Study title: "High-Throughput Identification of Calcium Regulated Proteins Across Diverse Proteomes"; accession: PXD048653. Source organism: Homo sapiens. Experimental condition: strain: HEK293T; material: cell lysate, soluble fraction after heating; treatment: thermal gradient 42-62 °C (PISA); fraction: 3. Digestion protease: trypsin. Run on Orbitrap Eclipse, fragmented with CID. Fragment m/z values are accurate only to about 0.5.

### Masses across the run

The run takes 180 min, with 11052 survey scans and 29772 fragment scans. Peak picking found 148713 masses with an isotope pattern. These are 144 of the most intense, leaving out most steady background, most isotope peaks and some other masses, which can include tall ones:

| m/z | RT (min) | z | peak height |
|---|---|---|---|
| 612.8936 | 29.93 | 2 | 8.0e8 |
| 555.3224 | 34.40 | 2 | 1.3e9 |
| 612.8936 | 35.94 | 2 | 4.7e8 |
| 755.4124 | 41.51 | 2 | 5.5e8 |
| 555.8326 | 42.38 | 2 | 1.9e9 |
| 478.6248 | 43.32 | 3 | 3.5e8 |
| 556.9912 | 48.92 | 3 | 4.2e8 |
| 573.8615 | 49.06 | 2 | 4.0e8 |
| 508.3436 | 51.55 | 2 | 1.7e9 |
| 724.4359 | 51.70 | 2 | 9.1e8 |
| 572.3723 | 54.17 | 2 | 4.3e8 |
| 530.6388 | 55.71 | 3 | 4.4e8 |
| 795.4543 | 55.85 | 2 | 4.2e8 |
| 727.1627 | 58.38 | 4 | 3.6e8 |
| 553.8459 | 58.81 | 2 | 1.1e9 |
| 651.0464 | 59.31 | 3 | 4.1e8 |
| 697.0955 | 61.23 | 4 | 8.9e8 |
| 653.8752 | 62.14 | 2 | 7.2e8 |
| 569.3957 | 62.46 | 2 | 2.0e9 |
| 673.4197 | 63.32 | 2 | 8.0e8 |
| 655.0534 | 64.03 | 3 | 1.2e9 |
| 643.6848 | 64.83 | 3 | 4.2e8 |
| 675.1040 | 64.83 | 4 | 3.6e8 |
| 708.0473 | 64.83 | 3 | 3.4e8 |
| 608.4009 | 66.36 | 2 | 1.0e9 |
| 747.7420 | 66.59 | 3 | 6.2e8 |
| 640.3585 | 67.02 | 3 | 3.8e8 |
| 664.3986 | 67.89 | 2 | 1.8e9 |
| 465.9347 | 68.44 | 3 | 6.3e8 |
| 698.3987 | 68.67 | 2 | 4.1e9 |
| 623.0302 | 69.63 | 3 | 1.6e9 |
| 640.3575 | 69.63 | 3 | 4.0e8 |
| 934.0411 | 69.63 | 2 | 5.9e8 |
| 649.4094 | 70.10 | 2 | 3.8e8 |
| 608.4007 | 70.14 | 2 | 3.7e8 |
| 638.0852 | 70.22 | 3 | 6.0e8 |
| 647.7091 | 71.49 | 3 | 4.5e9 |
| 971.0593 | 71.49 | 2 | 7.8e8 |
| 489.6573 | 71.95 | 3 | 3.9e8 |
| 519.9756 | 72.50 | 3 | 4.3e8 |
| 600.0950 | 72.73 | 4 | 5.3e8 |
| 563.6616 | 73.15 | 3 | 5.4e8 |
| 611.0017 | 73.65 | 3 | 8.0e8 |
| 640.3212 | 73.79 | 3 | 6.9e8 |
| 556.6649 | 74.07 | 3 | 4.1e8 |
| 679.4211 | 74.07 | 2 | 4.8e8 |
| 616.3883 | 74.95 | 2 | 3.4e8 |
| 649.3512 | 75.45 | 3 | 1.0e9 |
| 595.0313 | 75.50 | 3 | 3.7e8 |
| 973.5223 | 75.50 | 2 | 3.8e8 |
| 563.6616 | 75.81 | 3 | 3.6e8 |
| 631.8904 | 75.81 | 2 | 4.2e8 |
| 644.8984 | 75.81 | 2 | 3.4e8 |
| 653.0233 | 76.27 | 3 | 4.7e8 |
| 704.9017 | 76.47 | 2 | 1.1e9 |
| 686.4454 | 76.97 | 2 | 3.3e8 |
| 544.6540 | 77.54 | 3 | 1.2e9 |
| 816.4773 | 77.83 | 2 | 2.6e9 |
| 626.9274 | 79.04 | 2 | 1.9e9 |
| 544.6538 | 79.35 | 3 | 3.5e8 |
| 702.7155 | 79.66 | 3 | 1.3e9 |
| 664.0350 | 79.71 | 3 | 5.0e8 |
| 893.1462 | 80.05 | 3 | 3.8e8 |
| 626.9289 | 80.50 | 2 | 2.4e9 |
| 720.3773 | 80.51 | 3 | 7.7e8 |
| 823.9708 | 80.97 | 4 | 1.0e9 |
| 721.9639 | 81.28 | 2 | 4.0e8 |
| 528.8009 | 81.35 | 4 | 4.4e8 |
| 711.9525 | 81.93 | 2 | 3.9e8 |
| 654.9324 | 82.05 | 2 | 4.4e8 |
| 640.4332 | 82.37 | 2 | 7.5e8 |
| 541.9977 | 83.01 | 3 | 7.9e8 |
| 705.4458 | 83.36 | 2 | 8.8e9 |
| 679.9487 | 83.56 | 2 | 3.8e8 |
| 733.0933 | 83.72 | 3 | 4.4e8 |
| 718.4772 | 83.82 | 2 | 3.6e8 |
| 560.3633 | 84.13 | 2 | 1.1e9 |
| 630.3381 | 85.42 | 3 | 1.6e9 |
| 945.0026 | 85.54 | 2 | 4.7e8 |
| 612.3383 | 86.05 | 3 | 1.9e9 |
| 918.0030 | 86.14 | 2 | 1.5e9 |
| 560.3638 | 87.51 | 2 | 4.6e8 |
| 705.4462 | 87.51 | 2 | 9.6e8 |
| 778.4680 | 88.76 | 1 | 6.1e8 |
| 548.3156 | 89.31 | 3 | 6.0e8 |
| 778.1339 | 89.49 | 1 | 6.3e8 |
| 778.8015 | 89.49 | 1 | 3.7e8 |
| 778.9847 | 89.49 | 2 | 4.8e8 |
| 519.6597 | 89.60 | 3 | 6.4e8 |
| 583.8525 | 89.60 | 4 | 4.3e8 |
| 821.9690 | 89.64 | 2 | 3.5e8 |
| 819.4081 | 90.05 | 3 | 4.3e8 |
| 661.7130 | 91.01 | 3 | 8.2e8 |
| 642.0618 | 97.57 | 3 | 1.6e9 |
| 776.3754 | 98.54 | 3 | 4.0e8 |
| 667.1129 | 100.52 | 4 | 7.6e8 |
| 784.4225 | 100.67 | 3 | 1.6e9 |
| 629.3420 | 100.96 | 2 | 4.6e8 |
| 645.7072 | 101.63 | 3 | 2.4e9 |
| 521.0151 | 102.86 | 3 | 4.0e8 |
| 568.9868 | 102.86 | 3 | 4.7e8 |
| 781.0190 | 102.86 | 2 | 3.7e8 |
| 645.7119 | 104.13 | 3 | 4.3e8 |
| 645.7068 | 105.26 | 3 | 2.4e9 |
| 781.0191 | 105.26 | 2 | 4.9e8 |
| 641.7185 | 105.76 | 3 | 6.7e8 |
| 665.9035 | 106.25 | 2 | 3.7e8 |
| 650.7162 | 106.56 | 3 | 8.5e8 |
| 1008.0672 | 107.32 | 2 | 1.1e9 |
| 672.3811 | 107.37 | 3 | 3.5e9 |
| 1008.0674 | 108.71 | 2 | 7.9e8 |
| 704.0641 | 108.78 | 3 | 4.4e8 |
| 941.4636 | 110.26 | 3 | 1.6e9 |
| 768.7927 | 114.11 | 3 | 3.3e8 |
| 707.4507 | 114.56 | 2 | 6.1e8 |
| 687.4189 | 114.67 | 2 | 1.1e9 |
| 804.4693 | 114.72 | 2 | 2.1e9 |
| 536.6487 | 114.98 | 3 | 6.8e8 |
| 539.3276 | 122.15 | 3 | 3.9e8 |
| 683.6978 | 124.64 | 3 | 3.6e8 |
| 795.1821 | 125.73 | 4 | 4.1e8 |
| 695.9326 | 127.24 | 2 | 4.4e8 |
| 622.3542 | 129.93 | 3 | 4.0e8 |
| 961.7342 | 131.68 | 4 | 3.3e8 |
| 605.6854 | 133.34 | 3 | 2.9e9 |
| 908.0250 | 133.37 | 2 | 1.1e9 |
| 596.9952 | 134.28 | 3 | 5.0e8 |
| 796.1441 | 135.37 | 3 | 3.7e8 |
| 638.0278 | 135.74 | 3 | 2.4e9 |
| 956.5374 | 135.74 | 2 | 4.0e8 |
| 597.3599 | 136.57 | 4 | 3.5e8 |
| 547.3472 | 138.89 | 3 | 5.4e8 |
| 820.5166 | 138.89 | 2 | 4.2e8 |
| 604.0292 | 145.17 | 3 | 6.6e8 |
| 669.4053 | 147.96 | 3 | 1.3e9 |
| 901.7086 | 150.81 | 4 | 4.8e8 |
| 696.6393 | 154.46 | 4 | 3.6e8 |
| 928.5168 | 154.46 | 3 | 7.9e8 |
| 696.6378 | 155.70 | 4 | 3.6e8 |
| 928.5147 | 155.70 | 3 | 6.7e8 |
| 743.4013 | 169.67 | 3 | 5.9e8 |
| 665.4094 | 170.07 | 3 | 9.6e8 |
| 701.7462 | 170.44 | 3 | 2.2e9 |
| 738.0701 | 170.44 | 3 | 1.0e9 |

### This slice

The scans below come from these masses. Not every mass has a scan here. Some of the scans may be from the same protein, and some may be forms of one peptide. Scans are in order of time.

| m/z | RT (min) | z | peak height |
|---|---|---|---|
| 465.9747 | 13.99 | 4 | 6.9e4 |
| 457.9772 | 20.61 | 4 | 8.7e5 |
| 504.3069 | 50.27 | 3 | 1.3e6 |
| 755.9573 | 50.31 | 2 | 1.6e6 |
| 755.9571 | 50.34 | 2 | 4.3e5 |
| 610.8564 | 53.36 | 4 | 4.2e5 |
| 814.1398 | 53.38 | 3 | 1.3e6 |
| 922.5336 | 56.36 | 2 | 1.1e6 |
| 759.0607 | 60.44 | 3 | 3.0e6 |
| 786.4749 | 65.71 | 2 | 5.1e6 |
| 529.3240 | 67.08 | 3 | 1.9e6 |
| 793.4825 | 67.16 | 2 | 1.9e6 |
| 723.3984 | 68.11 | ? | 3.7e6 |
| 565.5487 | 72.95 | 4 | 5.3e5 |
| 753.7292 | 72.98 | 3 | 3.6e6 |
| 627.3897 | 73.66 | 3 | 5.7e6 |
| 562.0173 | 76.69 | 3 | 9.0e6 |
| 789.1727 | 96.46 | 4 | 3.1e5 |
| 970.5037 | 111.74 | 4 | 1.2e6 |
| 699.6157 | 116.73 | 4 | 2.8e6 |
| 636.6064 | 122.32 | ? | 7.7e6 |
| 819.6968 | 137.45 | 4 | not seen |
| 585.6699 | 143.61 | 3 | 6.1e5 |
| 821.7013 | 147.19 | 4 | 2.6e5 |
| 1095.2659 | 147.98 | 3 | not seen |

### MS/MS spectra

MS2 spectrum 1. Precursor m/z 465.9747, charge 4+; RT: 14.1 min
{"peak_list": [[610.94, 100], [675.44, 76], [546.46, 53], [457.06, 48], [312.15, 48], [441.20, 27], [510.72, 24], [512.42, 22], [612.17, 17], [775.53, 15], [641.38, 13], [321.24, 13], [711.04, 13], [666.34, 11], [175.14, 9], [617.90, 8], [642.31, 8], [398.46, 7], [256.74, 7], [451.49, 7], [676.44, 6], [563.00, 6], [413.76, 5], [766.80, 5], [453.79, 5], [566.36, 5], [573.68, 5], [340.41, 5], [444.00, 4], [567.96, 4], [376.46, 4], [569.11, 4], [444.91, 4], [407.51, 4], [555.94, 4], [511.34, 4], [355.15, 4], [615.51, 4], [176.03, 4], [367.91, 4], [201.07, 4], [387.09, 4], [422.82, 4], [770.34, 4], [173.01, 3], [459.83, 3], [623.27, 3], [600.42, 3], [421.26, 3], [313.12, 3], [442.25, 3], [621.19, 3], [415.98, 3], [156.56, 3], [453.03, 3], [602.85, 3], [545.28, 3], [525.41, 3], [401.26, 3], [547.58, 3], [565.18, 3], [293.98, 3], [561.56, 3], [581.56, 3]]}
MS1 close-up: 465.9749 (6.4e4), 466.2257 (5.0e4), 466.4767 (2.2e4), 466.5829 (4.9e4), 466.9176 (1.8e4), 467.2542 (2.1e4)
Fragment annotation: 175.14: y1 | 312.15: y2 | 321.24: y5++ | 421.26: y7++ | 441.20: y3 | 442.25: y3 isotope | 510.72: b5++ | 512.42: y4 | 546.46: b6++ | 610.94: b7++ | 623.27: y5-H2O | 641.38: y5 | 666.34: b8-H2O++ | 675.44: b8++ | 711.04: b9++ | 770.34: y6 | 775.53: b10++
Call: [TMTpro]-W[Dioxidation]RPEDAEEAEHR
Confidence: 85%
Source protein: Histone RNA hairpin-binding protein (SLBP, Q14493)

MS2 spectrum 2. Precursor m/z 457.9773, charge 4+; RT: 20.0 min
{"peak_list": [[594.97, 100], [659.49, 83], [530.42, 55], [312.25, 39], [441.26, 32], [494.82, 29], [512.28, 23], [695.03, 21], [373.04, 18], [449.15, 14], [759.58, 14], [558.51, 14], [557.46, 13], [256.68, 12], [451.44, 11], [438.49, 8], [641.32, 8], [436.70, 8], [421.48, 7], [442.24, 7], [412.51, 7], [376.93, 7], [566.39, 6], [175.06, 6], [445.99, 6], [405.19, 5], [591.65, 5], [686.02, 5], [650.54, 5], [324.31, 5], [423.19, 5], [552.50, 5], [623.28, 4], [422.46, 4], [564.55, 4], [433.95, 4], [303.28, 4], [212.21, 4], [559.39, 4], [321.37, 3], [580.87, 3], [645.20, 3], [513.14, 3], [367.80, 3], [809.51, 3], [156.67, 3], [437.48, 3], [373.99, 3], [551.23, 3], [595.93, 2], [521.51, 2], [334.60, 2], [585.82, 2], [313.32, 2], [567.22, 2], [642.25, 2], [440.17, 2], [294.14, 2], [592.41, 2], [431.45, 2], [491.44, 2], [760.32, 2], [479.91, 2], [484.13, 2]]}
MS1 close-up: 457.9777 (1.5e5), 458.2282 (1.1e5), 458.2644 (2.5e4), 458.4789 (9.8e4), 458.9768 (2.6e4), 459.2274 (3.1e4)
Compared with scan 1, this peptide measures about 31.99 Da lighter. Shared peaks include scan 1's y1, y2, y3, y4 and y5. Moved by the same mass, divided by the ion's charge: that scan's b5++ to 494.82, b6++ to 530.42, b7++ to 594.97, b8++ to 659.49, b9++ to 695.03.
Fragment annotation: 175.06: y1 | 256.68: y4++ | 294.14: y2-H2O | 312.25: y2 | 373.04: b3++ | 423.19: y3-H2O | 441.26: y3 | 442.24: y3 isotope | 494.82: b5++ | 512.28: y4 | 513.14: y4 isotope | 530.42: b6++ | 594.97: b7++ | 623.28: y5-H2O | 641.32: y5 | 642.25: y5 isotope | 659.49: b8++ | 695.03: b9++ | 759.58: b10++
Call: [TMTpro]-WRPEDAEEAEHR
Confidence: 99%
Source protein: Histone RNA hairpin-binding protein (SLBP, Q14493)

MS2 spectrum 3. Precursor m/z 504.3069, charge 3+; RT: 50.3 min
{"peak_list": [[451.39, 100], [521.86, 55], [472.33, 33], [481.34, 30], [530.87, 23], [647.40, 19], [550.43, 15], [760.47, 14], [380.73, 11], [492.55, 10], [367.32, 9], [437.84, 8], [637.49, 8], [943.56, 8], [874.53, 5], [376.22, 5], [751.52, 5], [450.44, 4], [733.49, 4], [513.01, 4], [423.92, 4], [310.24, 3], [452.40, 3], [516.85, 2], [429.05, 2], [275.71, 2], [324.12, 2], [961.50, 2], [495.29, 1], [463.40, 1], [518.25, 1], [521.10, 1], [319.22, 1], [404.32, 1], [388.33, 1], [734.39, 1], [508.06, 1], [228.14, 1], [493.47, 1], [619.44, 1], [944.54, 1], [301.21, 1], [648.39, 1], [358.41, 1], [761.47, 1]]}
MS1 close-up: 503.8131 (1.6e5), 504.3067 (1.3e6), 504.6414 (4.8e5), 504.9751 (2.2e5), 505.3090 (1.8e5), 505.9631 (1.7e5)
Fragment annotation: 367.32: y4-H2O++ | 380.73: b4++ | 423.92: y5-H2O++ | 437.84: b5++ | 451.39: y1 | 452.40: y1 isotope | 472.33: b6-H2O++ | 481.34: b6++ | 521.86: b7-H2O++ | 530.87: b7++ | 550.43: y2 | 637.49: y3 | 647.40: b3 | 648.39: b3 isotope | 733.49: y4-H2O | 734.39: y4-H2O isotope | 751.52: y4 | 760.47: b4 | 761.47: b4 isotope | 874.53: b5 | 943.56: b6-H2O
Call: [TMTpro]-VNELNSVK[TMTpro]
Confidence: 99%
Source protein: Aftiphilin (AFTPH, Q6ULP2)

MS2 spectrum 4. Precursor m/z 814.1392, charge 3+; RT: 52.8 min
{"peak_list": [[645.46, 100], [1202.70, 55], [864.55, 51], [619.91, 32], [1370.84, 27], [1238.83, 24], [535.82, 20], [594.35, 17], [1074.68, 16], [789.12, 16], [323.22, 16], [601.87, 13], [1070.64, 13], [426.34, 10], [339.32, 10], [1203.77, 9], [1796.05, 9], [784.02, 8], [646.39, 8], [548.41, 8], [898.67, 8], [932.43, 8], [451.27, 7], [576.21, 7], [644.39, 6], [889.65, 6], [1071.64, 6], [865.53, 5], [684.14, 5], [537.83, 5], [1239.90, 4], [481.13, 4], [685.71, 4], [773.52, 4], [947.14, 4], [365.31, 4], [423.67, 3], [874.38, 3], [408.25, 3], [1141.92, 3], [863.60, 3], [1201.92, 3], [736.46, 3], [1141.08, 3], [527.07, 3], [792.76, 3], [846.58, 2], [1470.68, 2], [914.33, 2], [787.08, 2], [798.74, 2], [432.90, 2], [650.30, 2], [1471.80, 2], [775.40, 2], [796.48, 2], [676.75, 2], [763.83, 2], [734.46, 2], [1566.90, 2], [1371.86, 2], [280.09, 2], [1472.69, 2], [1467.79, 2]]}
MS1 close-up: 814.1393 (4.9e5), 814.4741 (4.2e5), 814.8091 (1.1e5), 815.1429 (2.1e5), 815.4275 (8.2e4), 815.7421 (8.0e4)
Fragment annotation: 323.22: y3++ | 451.27: y1 | 535.82: y7++ | 548.41: y2 | 601.87: b9++ | 619.91: y9++ | 645.46: y3 | 646.39: y3 isotope | 684.14: y10++ | 736.46: b5 | 773.52: y4 | 784.02: b13++ | 789.12: y12++ | 846.58: b6-H2O | 864.55: b6 | 865.53: b6 isotope | 889.65: b15-H2O++ | 898.67: b15++ | 947.14: b16++ | 1070.64: y7 | 1071.64: y7 isotope | 1074.68: b8 | 1202.70: b9 | 1203.77: b9 isotope | 1238.83: y9 | 1239.90: y9 isotope | 1370.84: b11 | 1371.86: b11 isotope | 1467.79: b12 | 1566.90: b13 | 1796.05: b15
Call: [TMTpro]-TATGTQPLQPAPVTQPPK[TMTpro]
Confidence: 99%
Source protein: Rab GTPase-activating protein 1-like, isoform 10 (RABGAP1L, B7ZAP0)

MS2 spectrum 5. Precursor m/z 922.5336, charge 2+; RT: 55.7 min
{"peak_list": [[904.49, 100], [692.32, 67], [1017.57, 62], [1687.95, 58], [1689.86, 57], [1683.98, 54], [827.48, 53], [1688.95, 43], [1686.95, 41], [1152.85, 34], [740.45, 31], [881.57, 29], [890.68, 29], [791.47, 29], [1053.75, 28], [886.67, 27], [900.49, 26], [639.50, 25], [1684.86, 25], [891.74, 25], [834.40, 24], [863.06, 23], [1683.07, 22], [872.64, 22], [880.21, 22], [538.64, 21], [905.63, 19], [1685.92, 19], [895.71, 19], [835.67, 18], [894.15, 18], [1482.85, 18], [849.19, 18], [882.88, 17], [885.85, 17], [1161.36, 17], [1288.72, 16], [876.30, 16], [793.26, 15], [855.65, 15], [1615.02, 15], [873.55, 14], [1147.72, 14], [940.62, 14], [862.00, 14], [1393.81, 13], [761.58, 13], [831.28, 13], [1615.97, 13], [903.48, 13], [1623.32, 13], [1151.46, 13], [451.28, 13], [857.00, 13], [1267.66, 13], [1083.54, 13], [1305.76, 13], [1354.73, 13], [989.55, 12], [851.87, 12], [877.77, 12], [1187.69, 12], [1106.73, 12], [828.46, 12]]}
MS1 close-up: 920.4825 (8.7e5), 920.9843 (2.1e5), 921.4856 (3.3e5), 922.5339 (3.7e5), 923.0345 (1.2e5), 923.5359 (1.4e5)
Fragment annotation: 451.28: y1 | 639.50: y3 | 692.32: b4 | 740.45: y4 | 791.47: b5 | 827.48: y5 | 828.46: y5 isotope | 904.49: b6 | 905.63: b6 isotope | 940.62: y6 | 1017.57: b7 | 1053.75: y7 | 1152.85: y8 | 1187.69: b9-H2O | 1267.66: y9 | 1288.72: b10-H2O | 1354.73: y10 | 1393.81: b11 | 1482.85: y11
Call: [TMTpro]-GQSDVLLSTTSK[TMTpro]
Confidence: 99%
Source protein: Aftiphilin (AFTPH, Q6ULP2)

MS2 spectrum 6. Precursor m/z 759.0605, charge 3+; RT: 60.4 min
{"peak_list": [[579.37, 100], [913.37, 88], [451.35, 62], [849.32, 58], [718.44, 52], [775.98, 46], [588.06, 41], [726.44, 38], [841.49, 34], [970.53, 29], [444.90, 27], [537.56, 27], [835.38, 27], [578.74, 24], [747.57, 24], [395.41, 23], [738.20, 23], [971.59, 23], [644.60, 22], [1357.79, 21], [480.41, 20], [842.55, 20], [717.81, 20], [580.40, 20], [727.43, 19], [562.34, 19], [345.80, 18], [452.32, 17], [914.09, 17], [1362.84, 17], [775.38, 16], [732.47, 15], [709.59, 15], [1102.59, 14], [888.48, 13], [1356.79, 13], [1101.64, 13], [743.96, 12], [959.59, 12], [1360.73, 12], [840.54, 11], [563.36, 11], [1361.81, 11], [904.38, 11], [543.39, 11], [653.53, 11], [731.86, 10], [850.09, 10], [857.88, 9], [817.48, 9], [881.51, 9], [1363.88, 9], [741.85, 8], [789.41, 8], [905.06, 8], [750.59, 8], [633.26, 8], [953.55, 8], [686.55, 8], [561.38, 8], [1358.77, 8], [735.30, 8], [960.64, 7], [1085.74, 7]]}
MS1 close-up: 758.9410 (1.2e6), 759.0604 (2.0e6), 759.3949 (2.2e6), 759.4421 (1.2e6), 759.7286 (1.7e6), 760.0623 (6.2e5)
Fragment annotation: 345.80: b3++ | 395.41: b4++ | 444.90: b5++ | 451.35: y1 | 452.32: y1 isotope | 480.41: b6++ | 537.56: b7++ | 543.39: b2 | 561.38: y2-H2O | 562.34: y2-NH3 | 579.37: y2 | 580.40: y2 isotope | 588.06: b8++ | 653.53: b9++ | 717.81: b10++ | 726.44: y3 | 727.43: y3 isotope | 743.96: y10++ | 775.38: b11++ | 789.41: b4 | 841.49: y4 | 842.55: y4 isotope | 849.32: b12++ | 888.48: b5 | 913.37: b13++ | 953.55: y5-NH3 | 959.59: b6 | 960.64: b6 isotope | 970.53: y5 | 971.59: y5 isotope | 1101.64: y6
Call: [TMTpro]-THM[Oxidation]VVANTMEDFQK[TMTpro]
Confidence: 99%
Source protein: Bifunctional glutamate/proline--tRNA ligase (EPRS1, P07814)

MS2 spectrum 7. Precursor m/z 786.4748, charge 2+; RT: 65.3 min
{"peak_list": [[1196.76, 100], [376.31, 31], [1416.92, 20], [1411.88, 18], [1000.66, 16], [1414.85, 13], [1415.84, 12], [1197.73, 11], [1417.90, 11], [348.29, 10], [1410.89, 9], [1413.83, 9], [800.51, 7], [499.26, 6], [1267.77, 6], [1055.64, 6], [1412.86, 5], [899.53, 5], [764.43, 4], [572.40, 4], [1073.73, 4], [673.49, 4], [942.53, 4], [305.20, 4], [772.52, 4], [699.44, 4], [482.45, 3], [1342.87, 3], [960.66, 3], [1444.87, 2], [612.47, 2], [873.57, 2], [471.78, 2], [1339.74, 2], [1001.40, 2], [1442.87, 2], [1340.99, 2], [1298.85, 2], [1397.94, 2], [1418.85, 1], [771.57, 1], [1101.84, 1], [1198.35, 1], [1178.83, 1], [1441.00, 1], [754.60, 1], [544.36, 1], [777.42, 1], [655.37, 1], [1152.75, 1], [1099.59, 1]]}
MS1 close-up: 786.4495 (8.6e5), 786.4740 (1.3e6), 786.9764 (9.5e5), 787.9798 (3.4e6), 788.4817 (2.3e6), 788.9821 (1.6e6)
Fragment annotation: 348.29: a1 | 376.31: b1 | 482.45: y5-NH3 | 499.26: y5 | 572.40: b3 | 612.47: y6 | 673.49: b4 | 699.44: y7 | 772.52: b5 | 800.51: y8 | 873.57: b6 | 899.53: y9 | 942.53: b7-H2O | 960.66: b7 | 1000.66: y10 | 1055.64: b8-H2O | 1073.73: b8 | 1152.75: b9-H2O | 1196.76: y12 | 1197.73: y12 isotope | 1298.85: b11 | 1397.94: b12
Call: [TMTpro]-APVTVTSLPAGVR
Confidence: 99%
Source protein: Host cell factor 1 (HCFC1, P51610)

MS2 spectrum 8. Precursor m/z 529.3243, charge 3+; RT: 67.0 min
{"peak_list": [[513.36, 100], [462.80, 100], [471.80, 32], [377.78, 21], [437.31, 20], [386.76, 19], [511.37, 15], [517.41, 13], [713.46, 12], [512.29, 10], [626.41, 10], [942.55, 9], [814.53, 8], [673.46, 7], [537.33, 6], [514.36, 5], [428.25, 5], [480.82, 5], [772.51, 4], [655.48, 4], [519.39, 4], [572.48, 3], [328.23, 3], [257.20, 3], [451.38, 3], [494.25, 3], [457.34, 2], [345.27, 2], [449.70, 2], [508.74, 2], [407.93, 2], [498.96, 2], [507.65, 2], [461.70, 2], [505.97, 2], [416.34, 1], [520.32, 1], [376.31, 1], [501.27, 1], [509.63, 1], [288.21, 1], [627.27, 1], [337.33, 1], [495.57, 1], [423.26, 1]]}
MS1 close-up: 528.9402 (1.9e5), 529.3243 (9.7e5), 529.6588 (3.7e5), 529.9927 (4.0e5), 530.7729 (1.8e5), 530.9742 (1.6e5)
Compared with scan 7, this peptide measures about 14.02 Da heavier. Shared peaks include that scan's b1, b3, b4 and b5. Moved by the same mass: scan 7's y5 to 513.36, y6 to 626.41, y7 to 713.46, y8 to 814.53.
Fragment annotation: 257.20: y5++ | 328.23: y3-NH3 | 345.27: y3 | 376.31: b1 | 386.76: b5++ | 428.25: b6-H2O++ | 437.31: b6++ | 457.34: y9++ | 471.80: b7-H2O++ | 480.82: b7++ | 513.36: y5 | 514.36: y5 isotope | 537.33: b8++ | 572.48: b3 | 626.41: y6 | 627.27: y6 isotope | 655.48: b4-H2O | 673.46: b4 | 713.46: y7 | 772.51: b5 | 814.53: y8 | 942.55: b7-H2O
Call: [TMTpro]-APVTVTSLPAGVR[Methyl]
Confidence: 85%
Source protein: Host cell factor 1 (HCFC1, P51610)

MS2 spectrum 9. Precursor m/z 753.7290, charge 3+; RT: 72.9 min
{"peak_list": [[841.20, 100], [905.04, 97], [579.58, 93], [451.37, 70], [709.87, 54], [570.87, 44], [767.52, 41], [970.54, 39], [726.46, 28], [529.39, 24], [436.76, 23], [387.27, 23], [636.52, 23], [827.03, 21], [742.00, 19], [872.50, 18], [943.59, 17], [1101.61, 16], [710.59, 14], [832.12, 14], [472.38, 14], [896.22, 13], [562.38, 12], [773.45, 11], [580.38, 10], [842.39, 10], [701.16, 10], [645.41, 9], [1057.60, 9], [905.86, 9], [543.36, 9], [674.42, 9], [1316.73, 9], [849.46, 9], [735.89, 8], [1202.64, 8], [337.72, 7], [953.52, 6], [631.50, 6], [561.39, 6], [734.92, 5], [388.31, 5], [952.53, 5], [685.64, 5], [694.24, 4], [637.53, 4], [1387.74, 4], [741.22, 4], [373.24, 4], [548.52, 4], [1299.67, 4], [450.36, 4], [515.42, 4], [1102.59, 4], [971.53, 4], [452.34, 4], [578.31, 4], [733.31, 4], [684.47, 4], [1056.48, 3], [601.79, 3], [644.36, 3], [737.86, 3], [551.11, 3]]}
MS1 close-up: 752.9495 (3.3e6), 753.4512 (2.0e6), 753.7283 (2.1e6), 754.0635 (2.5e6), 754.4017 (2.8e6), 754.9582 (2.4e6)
Against scan 6, the neutral mass is about 15.99 Da lighter. Shared peaks include scan 6's b2, y1, y3, y5 and y6. Moved by the same mass, divided by the ion's charge: that scan's b3++ to 337.72, b4 to 773.45, b4++ to 387.27, b5 to 872.50, b5++ to 436.76.
Fragment annotation: 337.72: b3++ | 387.27: b4++ | 436.76: b5++ | 451.37: y1 | 452.34: y1 isotope | 472.38: b6++ | 515.42: a2 | 529.39: b7++ | 543.36: b2 | 561.39: y2-H2O | 562.38: y2-NH3 | 570.87: b8-H2O++ | 579.58: y2 or b8++ | 601.79: y7++ | 636.52: b9-H2O++ | 645.41: b9++ | 674.42: b3 | 694.24: y9++ | 709.87: b10++ | 726.46: y3 | 734.92: y10-H2O++ | 767.52: b11++ | 773.45: b4 | 832.12: b12-H2O++ | 841.20: b12++ | 872.50: b5 | 905.04: b13++ | 943.59: b6 | 952.53: y5-H2O | 953.52: y5-NH3 | 970.54: y5 | 971.53: y5 isotope | 1057.60: b7 | 1101.61: y6 | 1102.59: y6 isotope | 1202.64: y7 | 1299.67: y8-NH3 | 1316.73: y8 | 1387.74: y9
Call: [TMTpro]-THMVVANTMEDFQK[TMTpro]
Confidence: 99%
Source protein: Bifunctional glutamate/proline--tRNA ligase (EPRS1, P07814)

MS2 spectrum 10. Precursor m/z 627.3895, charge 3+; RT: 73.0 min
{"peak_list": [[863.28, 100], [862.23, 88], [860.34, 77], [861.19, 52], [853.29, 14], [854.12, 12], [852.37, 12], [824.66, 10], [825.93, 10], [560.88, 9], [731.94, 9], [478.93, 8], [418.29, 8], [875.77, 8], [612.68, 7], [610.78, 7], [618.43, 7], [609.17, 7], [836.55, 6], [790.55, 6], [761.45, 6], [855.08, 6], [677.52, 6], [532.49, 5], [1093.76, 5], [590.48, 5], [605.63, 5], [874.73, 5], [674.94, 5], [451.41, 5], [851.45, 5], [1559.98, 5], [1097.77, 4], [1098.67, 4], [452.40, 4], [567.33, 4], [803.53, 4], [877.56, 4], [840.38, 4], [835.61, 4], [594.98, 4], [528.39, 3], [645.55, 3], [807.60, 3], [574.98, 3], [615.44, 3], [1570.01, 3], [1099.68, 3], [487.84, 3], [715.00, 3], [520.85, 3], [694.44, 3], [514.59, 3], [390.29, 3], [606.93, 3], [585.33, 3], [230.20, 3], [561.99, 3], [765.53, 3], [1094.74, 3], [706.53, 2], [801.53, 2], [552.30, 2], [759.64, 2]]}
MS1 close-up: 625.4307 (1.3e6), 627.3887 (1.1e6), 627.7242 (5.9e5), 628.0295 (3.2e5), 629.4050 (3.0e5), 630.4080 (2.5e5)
Fragment annotation: 390.29: a1 | 418.29: b1 | 478.93: b6-H2O++ | 487.84: b6++ | 532.49: b2 | 590.48: y2-NH3 | 618.43: y8++ | 645.55: b3 | 674.94: y9++ | 677.52: y3-NH3 | 694.44: y3 | 731.94: y10++ | 759.64: b4 | 790.55: y4-NH3 | 807.60: y4 | 853.29: b10++
Call: [TMTpro]-LNLNNTVLSK[TMTpro]R
Confidence: 90%
Source protein: Bifunctional glutamate/proline--tRNA ligase (EPRS1, P07814)

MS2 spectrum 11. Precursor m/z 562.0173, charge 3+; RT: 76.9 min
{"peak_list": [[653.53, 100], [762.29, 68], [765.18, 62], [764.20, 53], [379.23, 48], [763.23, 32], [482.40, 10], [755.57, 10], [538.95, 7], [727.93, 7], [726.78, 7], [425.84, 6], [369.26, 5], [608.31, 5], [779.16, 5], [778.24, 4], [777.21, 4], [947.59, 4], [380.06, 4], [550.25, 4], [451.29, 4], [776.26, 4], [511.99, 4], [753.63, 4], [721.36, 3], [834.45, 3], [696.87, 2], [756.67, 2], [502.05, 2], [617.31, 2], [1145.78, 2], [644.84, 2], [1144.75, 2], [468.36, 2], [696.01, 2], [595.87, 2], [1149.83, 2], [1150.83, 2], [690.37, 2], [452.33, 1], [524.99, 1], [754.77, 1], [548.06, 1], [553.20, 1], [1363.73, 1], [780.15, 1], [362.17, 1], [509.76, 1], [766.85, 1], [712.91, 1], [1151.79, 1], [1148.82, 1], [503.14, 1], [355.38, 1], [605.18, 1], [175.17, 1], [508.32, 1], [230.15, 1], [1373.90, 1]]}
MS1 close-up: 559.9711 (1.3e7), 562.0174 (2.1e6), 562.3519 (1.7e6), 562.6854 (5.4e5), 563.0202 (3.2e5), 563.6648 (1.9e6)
Fragment annotation: 369.26: b1++ | 379.23: y3 | 380.06: y3 isotope | 425.84: b2++ | 482.40: b3++ | 538.95: b4++ | 608.31: y5 | 653.53: b6++ | 721.36: y6 | 755.57: b8++ | 834.45: y7 | 947.59: y8
Call: [TMTpro]-K[TMTpro]LLINDFGR
Confidence: 99%
Source protein: Histone RNA hairpin-binding protein (SLBP, Q14493)

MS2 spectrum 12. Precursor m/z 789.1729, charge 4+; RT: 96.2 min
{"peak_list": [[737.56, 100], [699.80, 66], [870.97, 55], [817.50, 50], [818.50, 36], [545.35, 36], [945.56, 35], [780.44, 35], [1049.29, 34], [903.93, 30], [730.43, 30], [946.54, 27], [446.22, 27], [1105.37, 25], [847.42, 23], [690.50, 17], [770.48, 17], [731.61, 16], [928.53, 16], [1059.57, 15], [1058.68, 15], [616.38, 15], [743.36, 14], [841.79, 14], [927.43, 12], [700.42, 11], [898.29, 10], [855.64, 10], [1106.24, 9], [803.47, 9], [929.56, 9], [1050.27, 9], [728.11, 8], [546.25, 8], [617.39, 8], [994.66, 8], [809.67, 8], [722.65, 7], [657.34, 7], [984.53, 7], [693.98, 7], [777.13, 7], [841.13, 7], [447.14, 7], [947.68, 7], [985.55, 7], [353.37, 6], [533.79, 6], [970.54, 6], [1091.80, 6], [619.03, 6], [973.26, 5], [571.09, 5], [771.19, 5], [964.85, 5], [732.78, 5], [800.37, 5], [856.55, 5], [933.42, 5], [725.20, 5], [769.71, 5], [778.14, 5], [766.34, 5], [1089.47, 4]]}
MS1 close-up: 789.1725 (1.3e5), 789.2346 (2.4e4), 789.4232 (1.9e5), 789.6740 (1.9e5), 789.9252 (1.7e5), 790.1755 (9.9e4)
Fragment annotation: 353.37: b3++ | 446.22: y4 | 447.14: y4 isotope | 545.35: y5 | 546.25: y5 isotope | 616.38: y6 | 617.39: y6 isotope | 699.80: b15+++ | 730.43: y7 | 731.61: y7 isotope | 770.48: y15-H2O++ | 817.50: y8 | 855.64: b11++ or y23+++ | 903.93: b21+++ | 927.43: b13++ or y9-H2O | 928.53: y9-NH3 | 929.56: y9-NH3 isotope | 945.56: y9 | 946.54: y9 isotope | 984.53: b14++ | 1058.68: y10 | 1105.37: b16++
Call: [TMTpro]-REDRPISFYQLGSNQLQSNAVSLAR
Confidence: 99%
Source protein: Isoform 2 of Arf-GAP with SH3 domain, ANK repeat and PH domain-containing protein 2 (ASAP2, O43150-2) (or a close relative)

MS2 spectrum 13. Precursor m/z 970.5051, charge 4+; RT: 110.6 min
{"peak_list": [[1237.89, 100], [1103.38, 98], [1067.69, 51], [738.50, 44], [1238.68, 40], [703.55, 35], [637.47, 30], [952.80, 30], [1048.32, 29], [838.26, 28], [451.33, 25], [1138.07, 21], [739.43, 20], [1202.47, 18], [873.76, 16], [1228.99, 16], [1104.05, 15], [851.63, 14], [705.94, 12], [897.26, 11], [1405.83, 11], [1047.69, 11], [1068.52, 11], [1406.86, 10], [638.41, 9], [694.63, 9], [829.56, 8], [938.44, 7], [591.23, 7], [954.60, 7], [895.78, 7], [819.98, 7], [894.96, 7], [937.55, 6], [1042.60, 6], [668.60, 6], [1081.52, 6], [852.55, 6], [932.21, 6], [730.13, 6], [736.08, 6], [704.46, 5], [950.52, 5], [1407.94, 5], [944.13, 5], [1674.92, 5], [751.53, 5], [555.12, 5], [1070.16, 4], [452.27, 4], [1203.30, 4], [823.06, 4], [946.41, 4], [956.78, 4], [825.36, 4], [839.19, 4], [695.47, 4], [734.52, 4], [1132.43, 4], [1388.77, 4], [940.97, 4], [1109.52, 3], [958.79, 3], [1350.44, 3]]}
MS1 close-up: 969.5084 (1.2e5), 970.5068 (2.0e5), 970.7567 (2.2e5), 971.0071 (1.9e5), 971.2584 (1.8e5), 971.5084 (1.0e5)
Fragment annotation: 451.33: y1 | 452.27: y1 isotope | 637.47: y2 | 638.41: y2 isotope | 703.55: y9++ | 738.50: y3 | 739.43: y3 isotope | 838.26: y12++ | 851.63: y4 | 852.55: y4 isotope | 873.76: y13++ | 894.96: b10++ | 952.80: b11++ | 1067.69: b13++ | 1103.38: b14++ | 1202.47: b16++ | 1228.99: b17-H2O++ or b17-NH3++ | 1237.89: b17++ | 1350.44: b19++ | 1388.77: y9-NH3 | 1405.83: y9 | 1406.86: y9 isotope | 1674.92: y12
Call: [TMTpro]-MPTFESEETK[TMTpro]DTEAPTAPQNSQLTWK[TMTpro]
Confidence: 99%
Source protein: Striatin-3 (STRN3, Q13033)

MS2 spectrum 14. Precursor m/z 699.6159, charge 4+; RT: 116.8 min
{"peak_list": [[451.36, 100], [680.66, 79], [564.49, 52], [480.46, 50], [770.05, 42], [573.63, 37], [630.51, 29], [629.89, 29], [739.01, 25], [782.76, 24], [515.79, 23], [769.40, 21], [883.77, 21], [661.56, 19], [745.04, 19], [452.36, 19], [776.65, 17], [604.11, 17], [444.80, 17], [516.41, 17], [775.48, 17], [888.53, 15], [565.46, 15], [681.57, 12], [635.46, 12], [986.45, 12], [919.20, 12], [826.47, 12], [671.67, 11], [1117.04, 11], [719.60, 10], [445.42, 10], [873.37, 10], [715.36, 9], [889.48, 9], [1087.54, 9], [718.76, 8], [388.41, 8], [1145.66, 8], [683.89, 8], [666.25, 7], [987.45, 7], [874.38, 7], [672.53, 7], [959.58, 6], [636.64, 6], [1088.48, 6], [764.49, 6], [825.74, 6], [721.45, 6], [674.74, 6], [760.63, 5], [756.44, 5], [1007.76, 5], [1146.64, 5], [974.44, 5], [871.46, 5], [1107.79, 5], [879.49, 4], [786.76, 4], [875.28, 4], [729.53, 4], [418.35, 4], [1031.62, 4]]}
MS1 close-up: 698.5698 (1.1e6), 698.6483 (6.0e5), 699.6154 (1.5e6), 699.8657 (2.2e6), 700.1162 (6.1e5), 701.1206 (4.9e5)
Fragment annotation: 388.41: b5++ | 418.35: b1 | 451.36: y1 | 452.36: y1 isotope | 480.46: b7++ | 564.49: y2 | 565.46: y2 isotope | 573.63: b9++ | 604.11: y8++ | 629.89: b10++ | 635.46: y3 | 636.64: y3 isotope | 661.56: y9++ | 680.66: b11++ | 718.76: y10++ | 764.49: y4 | 769.40: y11++ | 775.48: b5 | 871.46: b6-NH3 | 883.77: y13++ | 888.53: b6 | 889.48: b6 isotope | 919.20: y14++ | 959.58: b7 | 1145.66: b9 | 1146.64: b9 isotope
Call: [TMTpro]-IGNEGLAADLTDDPDTEEALK[TMTpro]
Confidence: 99%
Source protein: Striatin-3 (STRN3, Q13033)

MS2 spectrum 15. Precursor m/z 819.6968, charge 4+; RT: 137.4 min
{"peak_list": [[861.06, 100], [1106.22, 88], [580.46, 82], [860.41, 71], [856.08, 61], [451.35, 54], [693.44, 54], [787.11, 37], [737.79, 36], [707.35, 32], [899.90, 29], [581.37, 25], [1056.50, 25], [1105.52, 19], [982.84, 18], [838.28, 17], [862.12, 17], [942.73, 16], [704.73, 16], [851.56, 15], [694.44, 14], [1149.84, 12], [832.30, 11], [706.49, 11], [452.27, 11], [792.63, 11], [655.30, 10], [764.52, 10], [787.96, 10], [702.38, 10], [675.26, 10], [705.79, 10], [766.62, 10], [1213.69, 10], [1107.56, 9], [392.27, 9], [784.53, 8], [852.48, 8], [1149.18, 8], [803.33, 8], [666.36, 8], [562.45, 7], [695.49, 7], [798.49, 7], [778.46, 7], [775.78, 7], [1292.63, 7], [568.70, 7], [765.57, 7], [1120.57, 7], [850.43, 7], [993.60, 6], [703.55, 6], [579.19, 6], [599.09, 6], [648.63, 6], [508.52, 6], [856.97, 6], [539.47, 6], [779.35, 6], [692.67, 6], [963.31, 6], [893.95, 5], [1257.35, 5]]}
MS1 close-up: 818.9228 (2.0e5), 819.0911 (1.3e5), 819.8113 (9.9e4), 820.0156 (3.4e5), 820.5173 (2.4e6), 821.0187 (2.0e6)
Fragment annotation: 451.35: y1 | 452.27: y1 isotope | 562.45: y2-H2O | 580.46: y2 | 581.37: y2 isotope | 693.44: y3 | 694.44: y3 isotope | 764.52: y4 | 787.11: b8++ | 851.56: y5 | 860.41: b9++ | 982.84: b11++ | 1056.50: b12++ | 1105.52: b13++ | 1149.18: b14++
Call: [TMTpro]-K[TMTpro]LGVENC[Carbamidomethyl]YFPM[Oxidation]FVSQSALEK[TMTpro]
Confidence: 99%
Source protein: Bifunctional glutamate/proline--tRNA ligase (EPRS1, P07814)

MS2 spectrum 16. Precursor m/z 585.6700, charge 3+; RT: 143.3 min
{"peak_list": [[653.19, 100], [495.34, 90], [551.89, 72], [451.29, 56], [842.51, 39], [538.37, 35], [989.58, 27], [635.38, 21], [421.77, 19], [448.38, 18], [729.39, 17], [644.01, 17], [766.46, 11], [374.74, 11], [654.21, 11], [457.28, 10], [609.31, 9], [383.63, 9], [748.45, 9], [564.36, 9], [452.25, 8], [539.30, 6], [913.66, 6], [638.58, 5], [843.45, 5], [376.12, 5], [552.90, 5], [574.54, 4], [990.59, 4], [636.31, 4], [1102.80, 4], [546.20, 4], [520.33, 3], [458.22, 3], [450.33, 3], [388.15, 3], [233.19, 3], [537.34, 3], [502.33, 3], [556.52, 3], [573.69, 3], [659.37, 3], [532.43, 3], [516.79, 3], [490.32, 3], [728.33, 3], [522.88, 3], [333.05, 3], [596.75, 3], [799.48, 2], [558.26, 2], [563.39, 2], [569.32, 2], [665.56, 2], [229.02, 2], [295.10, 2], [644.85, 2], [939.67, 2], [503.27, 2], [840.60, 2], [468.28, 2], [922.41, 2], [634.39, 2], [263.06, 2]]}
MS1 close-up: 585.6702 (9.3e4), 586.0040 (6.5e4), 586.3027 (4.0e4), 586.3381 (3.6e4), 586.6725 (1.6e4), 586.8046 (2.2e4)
Fragment annotation: 374.74: y4-H2O++ | 383.63: y4++ | 421.77: b4++ | 448.38: y5-H2O++ | 451.29: y1 | 452.25: y1 isotope | 457.28: y5++ | 468.28: b1 | 495.34: b5++ | 520.33: y2-H2O | 538.37: y2 | 539.30: y2 isotope | 551.89: b6++ | 564.36: b2-H2O | 609.31: b7++ | 635.38: y3-H2O or y8-H2O++ | 644.01: b8-H2O++ | 653.19: b8++ or y3 | 729.39: b3 | 748.45: y4-H2O | 766.46: y4 | 842.51: b4 | 843.45: b4 isotope | 913.66: y5 | 989.58: b5 | 990.59: b5 isotope
Call: [TMTpro]-YNFLFLDSK[TMTpro]
Confidence: 99%
Source protein: DNA dC->dU-editing enzyme APOBEC-3F (APOBEC3F, Q8IUX4)

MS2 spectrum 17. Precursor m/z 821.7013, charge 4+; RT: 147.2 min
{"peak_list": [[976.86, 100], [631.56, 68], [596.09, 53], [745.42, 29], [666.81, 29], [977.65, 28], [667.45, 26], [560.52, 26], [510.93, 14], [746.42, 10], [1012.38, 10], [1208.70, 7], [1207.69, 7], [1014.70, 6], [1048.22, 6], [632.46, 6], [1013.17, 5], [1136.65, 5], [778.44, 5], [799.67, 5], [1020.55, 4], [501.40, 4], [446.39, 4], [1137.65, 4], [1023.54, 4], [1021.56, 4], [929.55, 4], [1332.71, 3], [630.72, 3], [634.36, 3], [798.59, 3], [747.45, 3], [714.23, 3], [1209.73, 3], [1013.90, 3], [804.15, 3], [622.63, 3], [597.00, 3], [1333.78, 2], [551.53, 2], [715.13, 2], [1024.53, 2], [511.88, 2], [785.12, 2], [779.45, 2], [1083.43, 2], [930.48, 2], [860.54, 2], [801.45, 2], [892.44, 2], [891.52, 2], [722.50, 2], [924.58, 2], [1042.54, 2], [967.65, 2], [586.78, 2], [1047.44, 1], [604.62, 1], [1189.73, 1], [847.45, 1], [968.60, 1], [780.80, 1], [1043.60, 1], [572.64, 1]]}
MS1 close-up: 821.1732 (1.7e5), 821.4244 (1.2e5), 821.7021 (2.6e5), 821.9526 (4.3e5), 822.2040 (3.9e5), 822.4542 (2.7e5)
Fragment annotation: 501.40: y4 | 510.93: b7++ | 560.52: b8++ | 596.09: b9++ | 631.56: b10++ | 634.36: b3 | 666.81: b11++ | 745.42: y6 | 746.42: y6 isotope | 778.44: b5 | 779.45: b5 isotope | 929.55: y8 | 930.48: y8 isotope | 976.86: y19++ | 1012.38: y20++ | 1020.55: b7 | 1021.56: b7 isotope | 1332.71: b11 | 1333.78: b11 isotope
Call: [TMTpro]-TVESGLEVAAAPSVTPQAGTALLAPFPTQR
Confidence: 90%
Source protein: Host cell factor 1 (HCFC1, P51610)

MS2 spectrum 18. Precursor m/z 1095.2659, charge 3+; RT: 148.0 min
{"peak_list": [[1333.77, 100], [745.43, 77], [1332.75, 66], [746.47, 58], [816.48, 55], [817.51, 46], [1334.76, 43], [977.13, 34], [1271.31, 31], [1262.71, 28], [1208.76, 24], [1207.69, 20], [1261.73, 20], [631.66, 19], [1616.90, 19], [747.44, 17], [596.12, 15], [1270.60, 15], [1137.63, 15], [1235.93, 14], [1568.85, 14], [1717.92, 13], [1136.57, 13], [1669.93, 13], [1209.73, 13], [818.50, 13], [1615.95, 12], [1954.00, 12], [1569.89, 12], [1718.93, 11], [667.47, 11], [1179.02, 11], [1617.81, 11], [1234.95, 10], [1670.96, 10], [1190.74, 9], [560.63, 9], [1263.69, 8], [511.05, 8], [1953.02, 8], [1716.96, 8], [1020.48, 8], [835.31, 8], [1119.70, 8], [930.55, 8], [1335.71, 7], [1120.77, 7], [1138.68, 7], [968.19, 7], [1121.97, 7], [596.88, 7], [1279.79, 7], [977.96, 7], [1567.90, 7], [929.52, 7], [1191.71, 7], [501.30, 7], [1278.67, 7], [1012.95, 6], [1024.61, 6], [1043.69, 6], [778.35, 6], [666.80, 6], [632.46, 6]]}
The same neutral mass as scan 17, at another charge. The peaks in common include that scan's b7++, b8++, b9++, b10++, b11, y4, y6 and y8.
Fragment annotation: 501.30: y4 | 511.05: b7++ | 560.63: b8++ | 596.12: b9++ | 631.66: b10++ | 745.43: y6 | 778.35: b5 | 816.48: y7 | 835.31: y16++ | 929.52: y8 | 1020.48: b7 | 1024.61: y9-H2O | 1119.70: b8 | 1190.74: b9 | 1191.71: b9 isotope | 1234.95: b23++ | 1261.73: b10 | 1270.60: b24++ | 1332.75: b11 | 1567.90: y15 | 1615.95: b14 | 1716.96: b15
Call: [TMTpro]-TVESGLEVAAAPSVTPQAGTALLAPFPTQR
Confidence: 90%
Source protein: Host cell factor 1 (HCFC1, P51610)

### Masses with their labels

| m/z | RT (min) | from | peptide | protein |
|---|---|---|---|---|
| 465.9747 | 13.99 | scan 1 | [TMTpro]-W[Dioxidation]RPEDAEEAEHR | SLBP |
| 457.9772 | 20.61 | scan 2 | [TMTpro]-WRPEDAEEAEHR | SLBP |
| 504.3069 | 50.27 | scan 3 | [TMTpro]-VNELNSVK[TMTpro] | AFTPH |
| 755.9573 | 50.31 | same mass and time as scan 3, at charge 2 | [TMTpro]-VNELNSVK[TMTpro] | AFTPH |
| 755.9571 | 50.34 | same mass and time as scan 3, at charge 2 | [TMTpro]-VNELNSVK[TMTpro] | AFTPH |
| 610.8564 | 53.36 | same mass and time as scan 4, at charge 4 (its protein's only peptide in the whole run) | [TMTpro]-TATGTQPLQPAPVTQPPK[TMTpro] | RABGAP1L (rests on one peptide) |
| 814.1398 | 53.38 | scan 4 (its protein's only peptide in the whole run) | [TMTpro]-TATGTQPLQPAPVTQPPK[TMTpro] | RABGAP1L (rests on one peptide) |
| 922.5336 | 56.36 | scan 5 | [TMTpro]-GQSDVLLSTTSK[TMTpro] | AFTPH |
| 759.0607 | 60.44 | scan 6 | [TMTpro]-THM[Oxidation]VVANTMEDFQK[TMTpro] | EPRS1 |
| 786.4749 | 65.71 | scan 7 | [TMTpro]-APVTVTSLPAGVR | HCFC1 |
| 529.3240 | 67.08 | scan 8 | [TMTpro]-APVTVTSLPAGVR[Methyl] | HCFC1 |
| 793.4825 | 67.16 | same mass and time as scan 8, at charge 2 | [TMTpro]-APVTVTSLPAGVR[Methyl] | HCFC1 |
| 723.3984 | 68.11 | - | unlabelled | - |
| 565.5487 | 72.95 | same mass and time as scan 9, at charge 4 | [TMTpro]-THMVVANTMEDFQK[TMTpro] | EPRS1 |
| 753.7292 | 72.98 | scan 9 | [TMTpro]-THMVVANTMEDFQK[TMTpro] | EPRS1 |
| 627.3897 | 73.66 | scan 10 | [TMTpro]-LNLNNTVLSK[TMTpro]R | EPRS1 |
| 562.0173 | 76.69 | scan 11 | [TMTpro]-K[TMTpro]LLINDFGR | SLBP |
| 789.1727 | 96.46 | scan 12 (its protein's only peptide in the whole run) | [TMTpro]-REDRPISFYQLGSNQLQSNAVSLAR | ASAP2 (or a close relative) (rests on one peptide) |
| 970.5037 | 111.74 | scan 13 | [TMTpro]-MPTFESEETK[TMTpro]DTEAPTAPQNSQLTWK[TMTpro] | STRN3 |
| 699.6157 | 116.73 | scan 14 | [TMTpro]-IGNEGLAADLTDDPDTEEALK[TMTpro] | STRN3 |
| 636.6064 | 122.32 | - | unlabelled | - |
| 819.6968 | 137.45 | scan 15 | [TMTpro]-K[TMTpro]LGVENC[Carbamidomethyl]YFPM[Oxidation]FVSQSALEK[TMTpro] | EPRS1 |
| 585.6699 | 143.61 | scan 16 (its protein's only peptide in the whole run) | [TMTpro]-YNFLFLDSK[TMTpro] | APOBEC3F (rests on one peptide) |
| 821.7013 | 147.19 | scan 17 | [TMTpro]-TVESGLEVAAAPSVTPQAGTALLAPFPTQR | HCFC1 |
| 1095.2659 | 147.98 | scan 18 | [TMTpro]-TVESGLEVAAAPSVTPQAGTALLAPFPTQR | HCFC1 |

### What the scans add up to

- Scans 1, 2 and 11: 2 peptides of Histone RNA hairpin-binding protein (SLBP, Q14493). These scans cover residues 40-51 and 98-106 of its 270 residues.
- Scans 3 and 5: 2 peptides of Aftiphilin (AFTPH, Q6ULP2). These scans cover residues 102-113 and 270-277 of its 936 residues.
- Scans 6, 9, 10 and 15: 3 peptides of Bifunctional glutamate/proline--tRNA ligase (EPRS1, P07814). These scans cover residues 426-436, 1070-1089 and 1422-1435 of its 1512 residues.
- Scans 7, 8, 17 and 18: 2 peptides of Host cell factor 1 (HCFC1, P51610). These scans cover residues 512-524 and 1386-1415 of its 2035 residues.
- Scans 13 and 14: 2 peptides of Striatin-3 (STRN3, Q13033). These scans cover residues 148-173 and 283-303 of its 797 residues.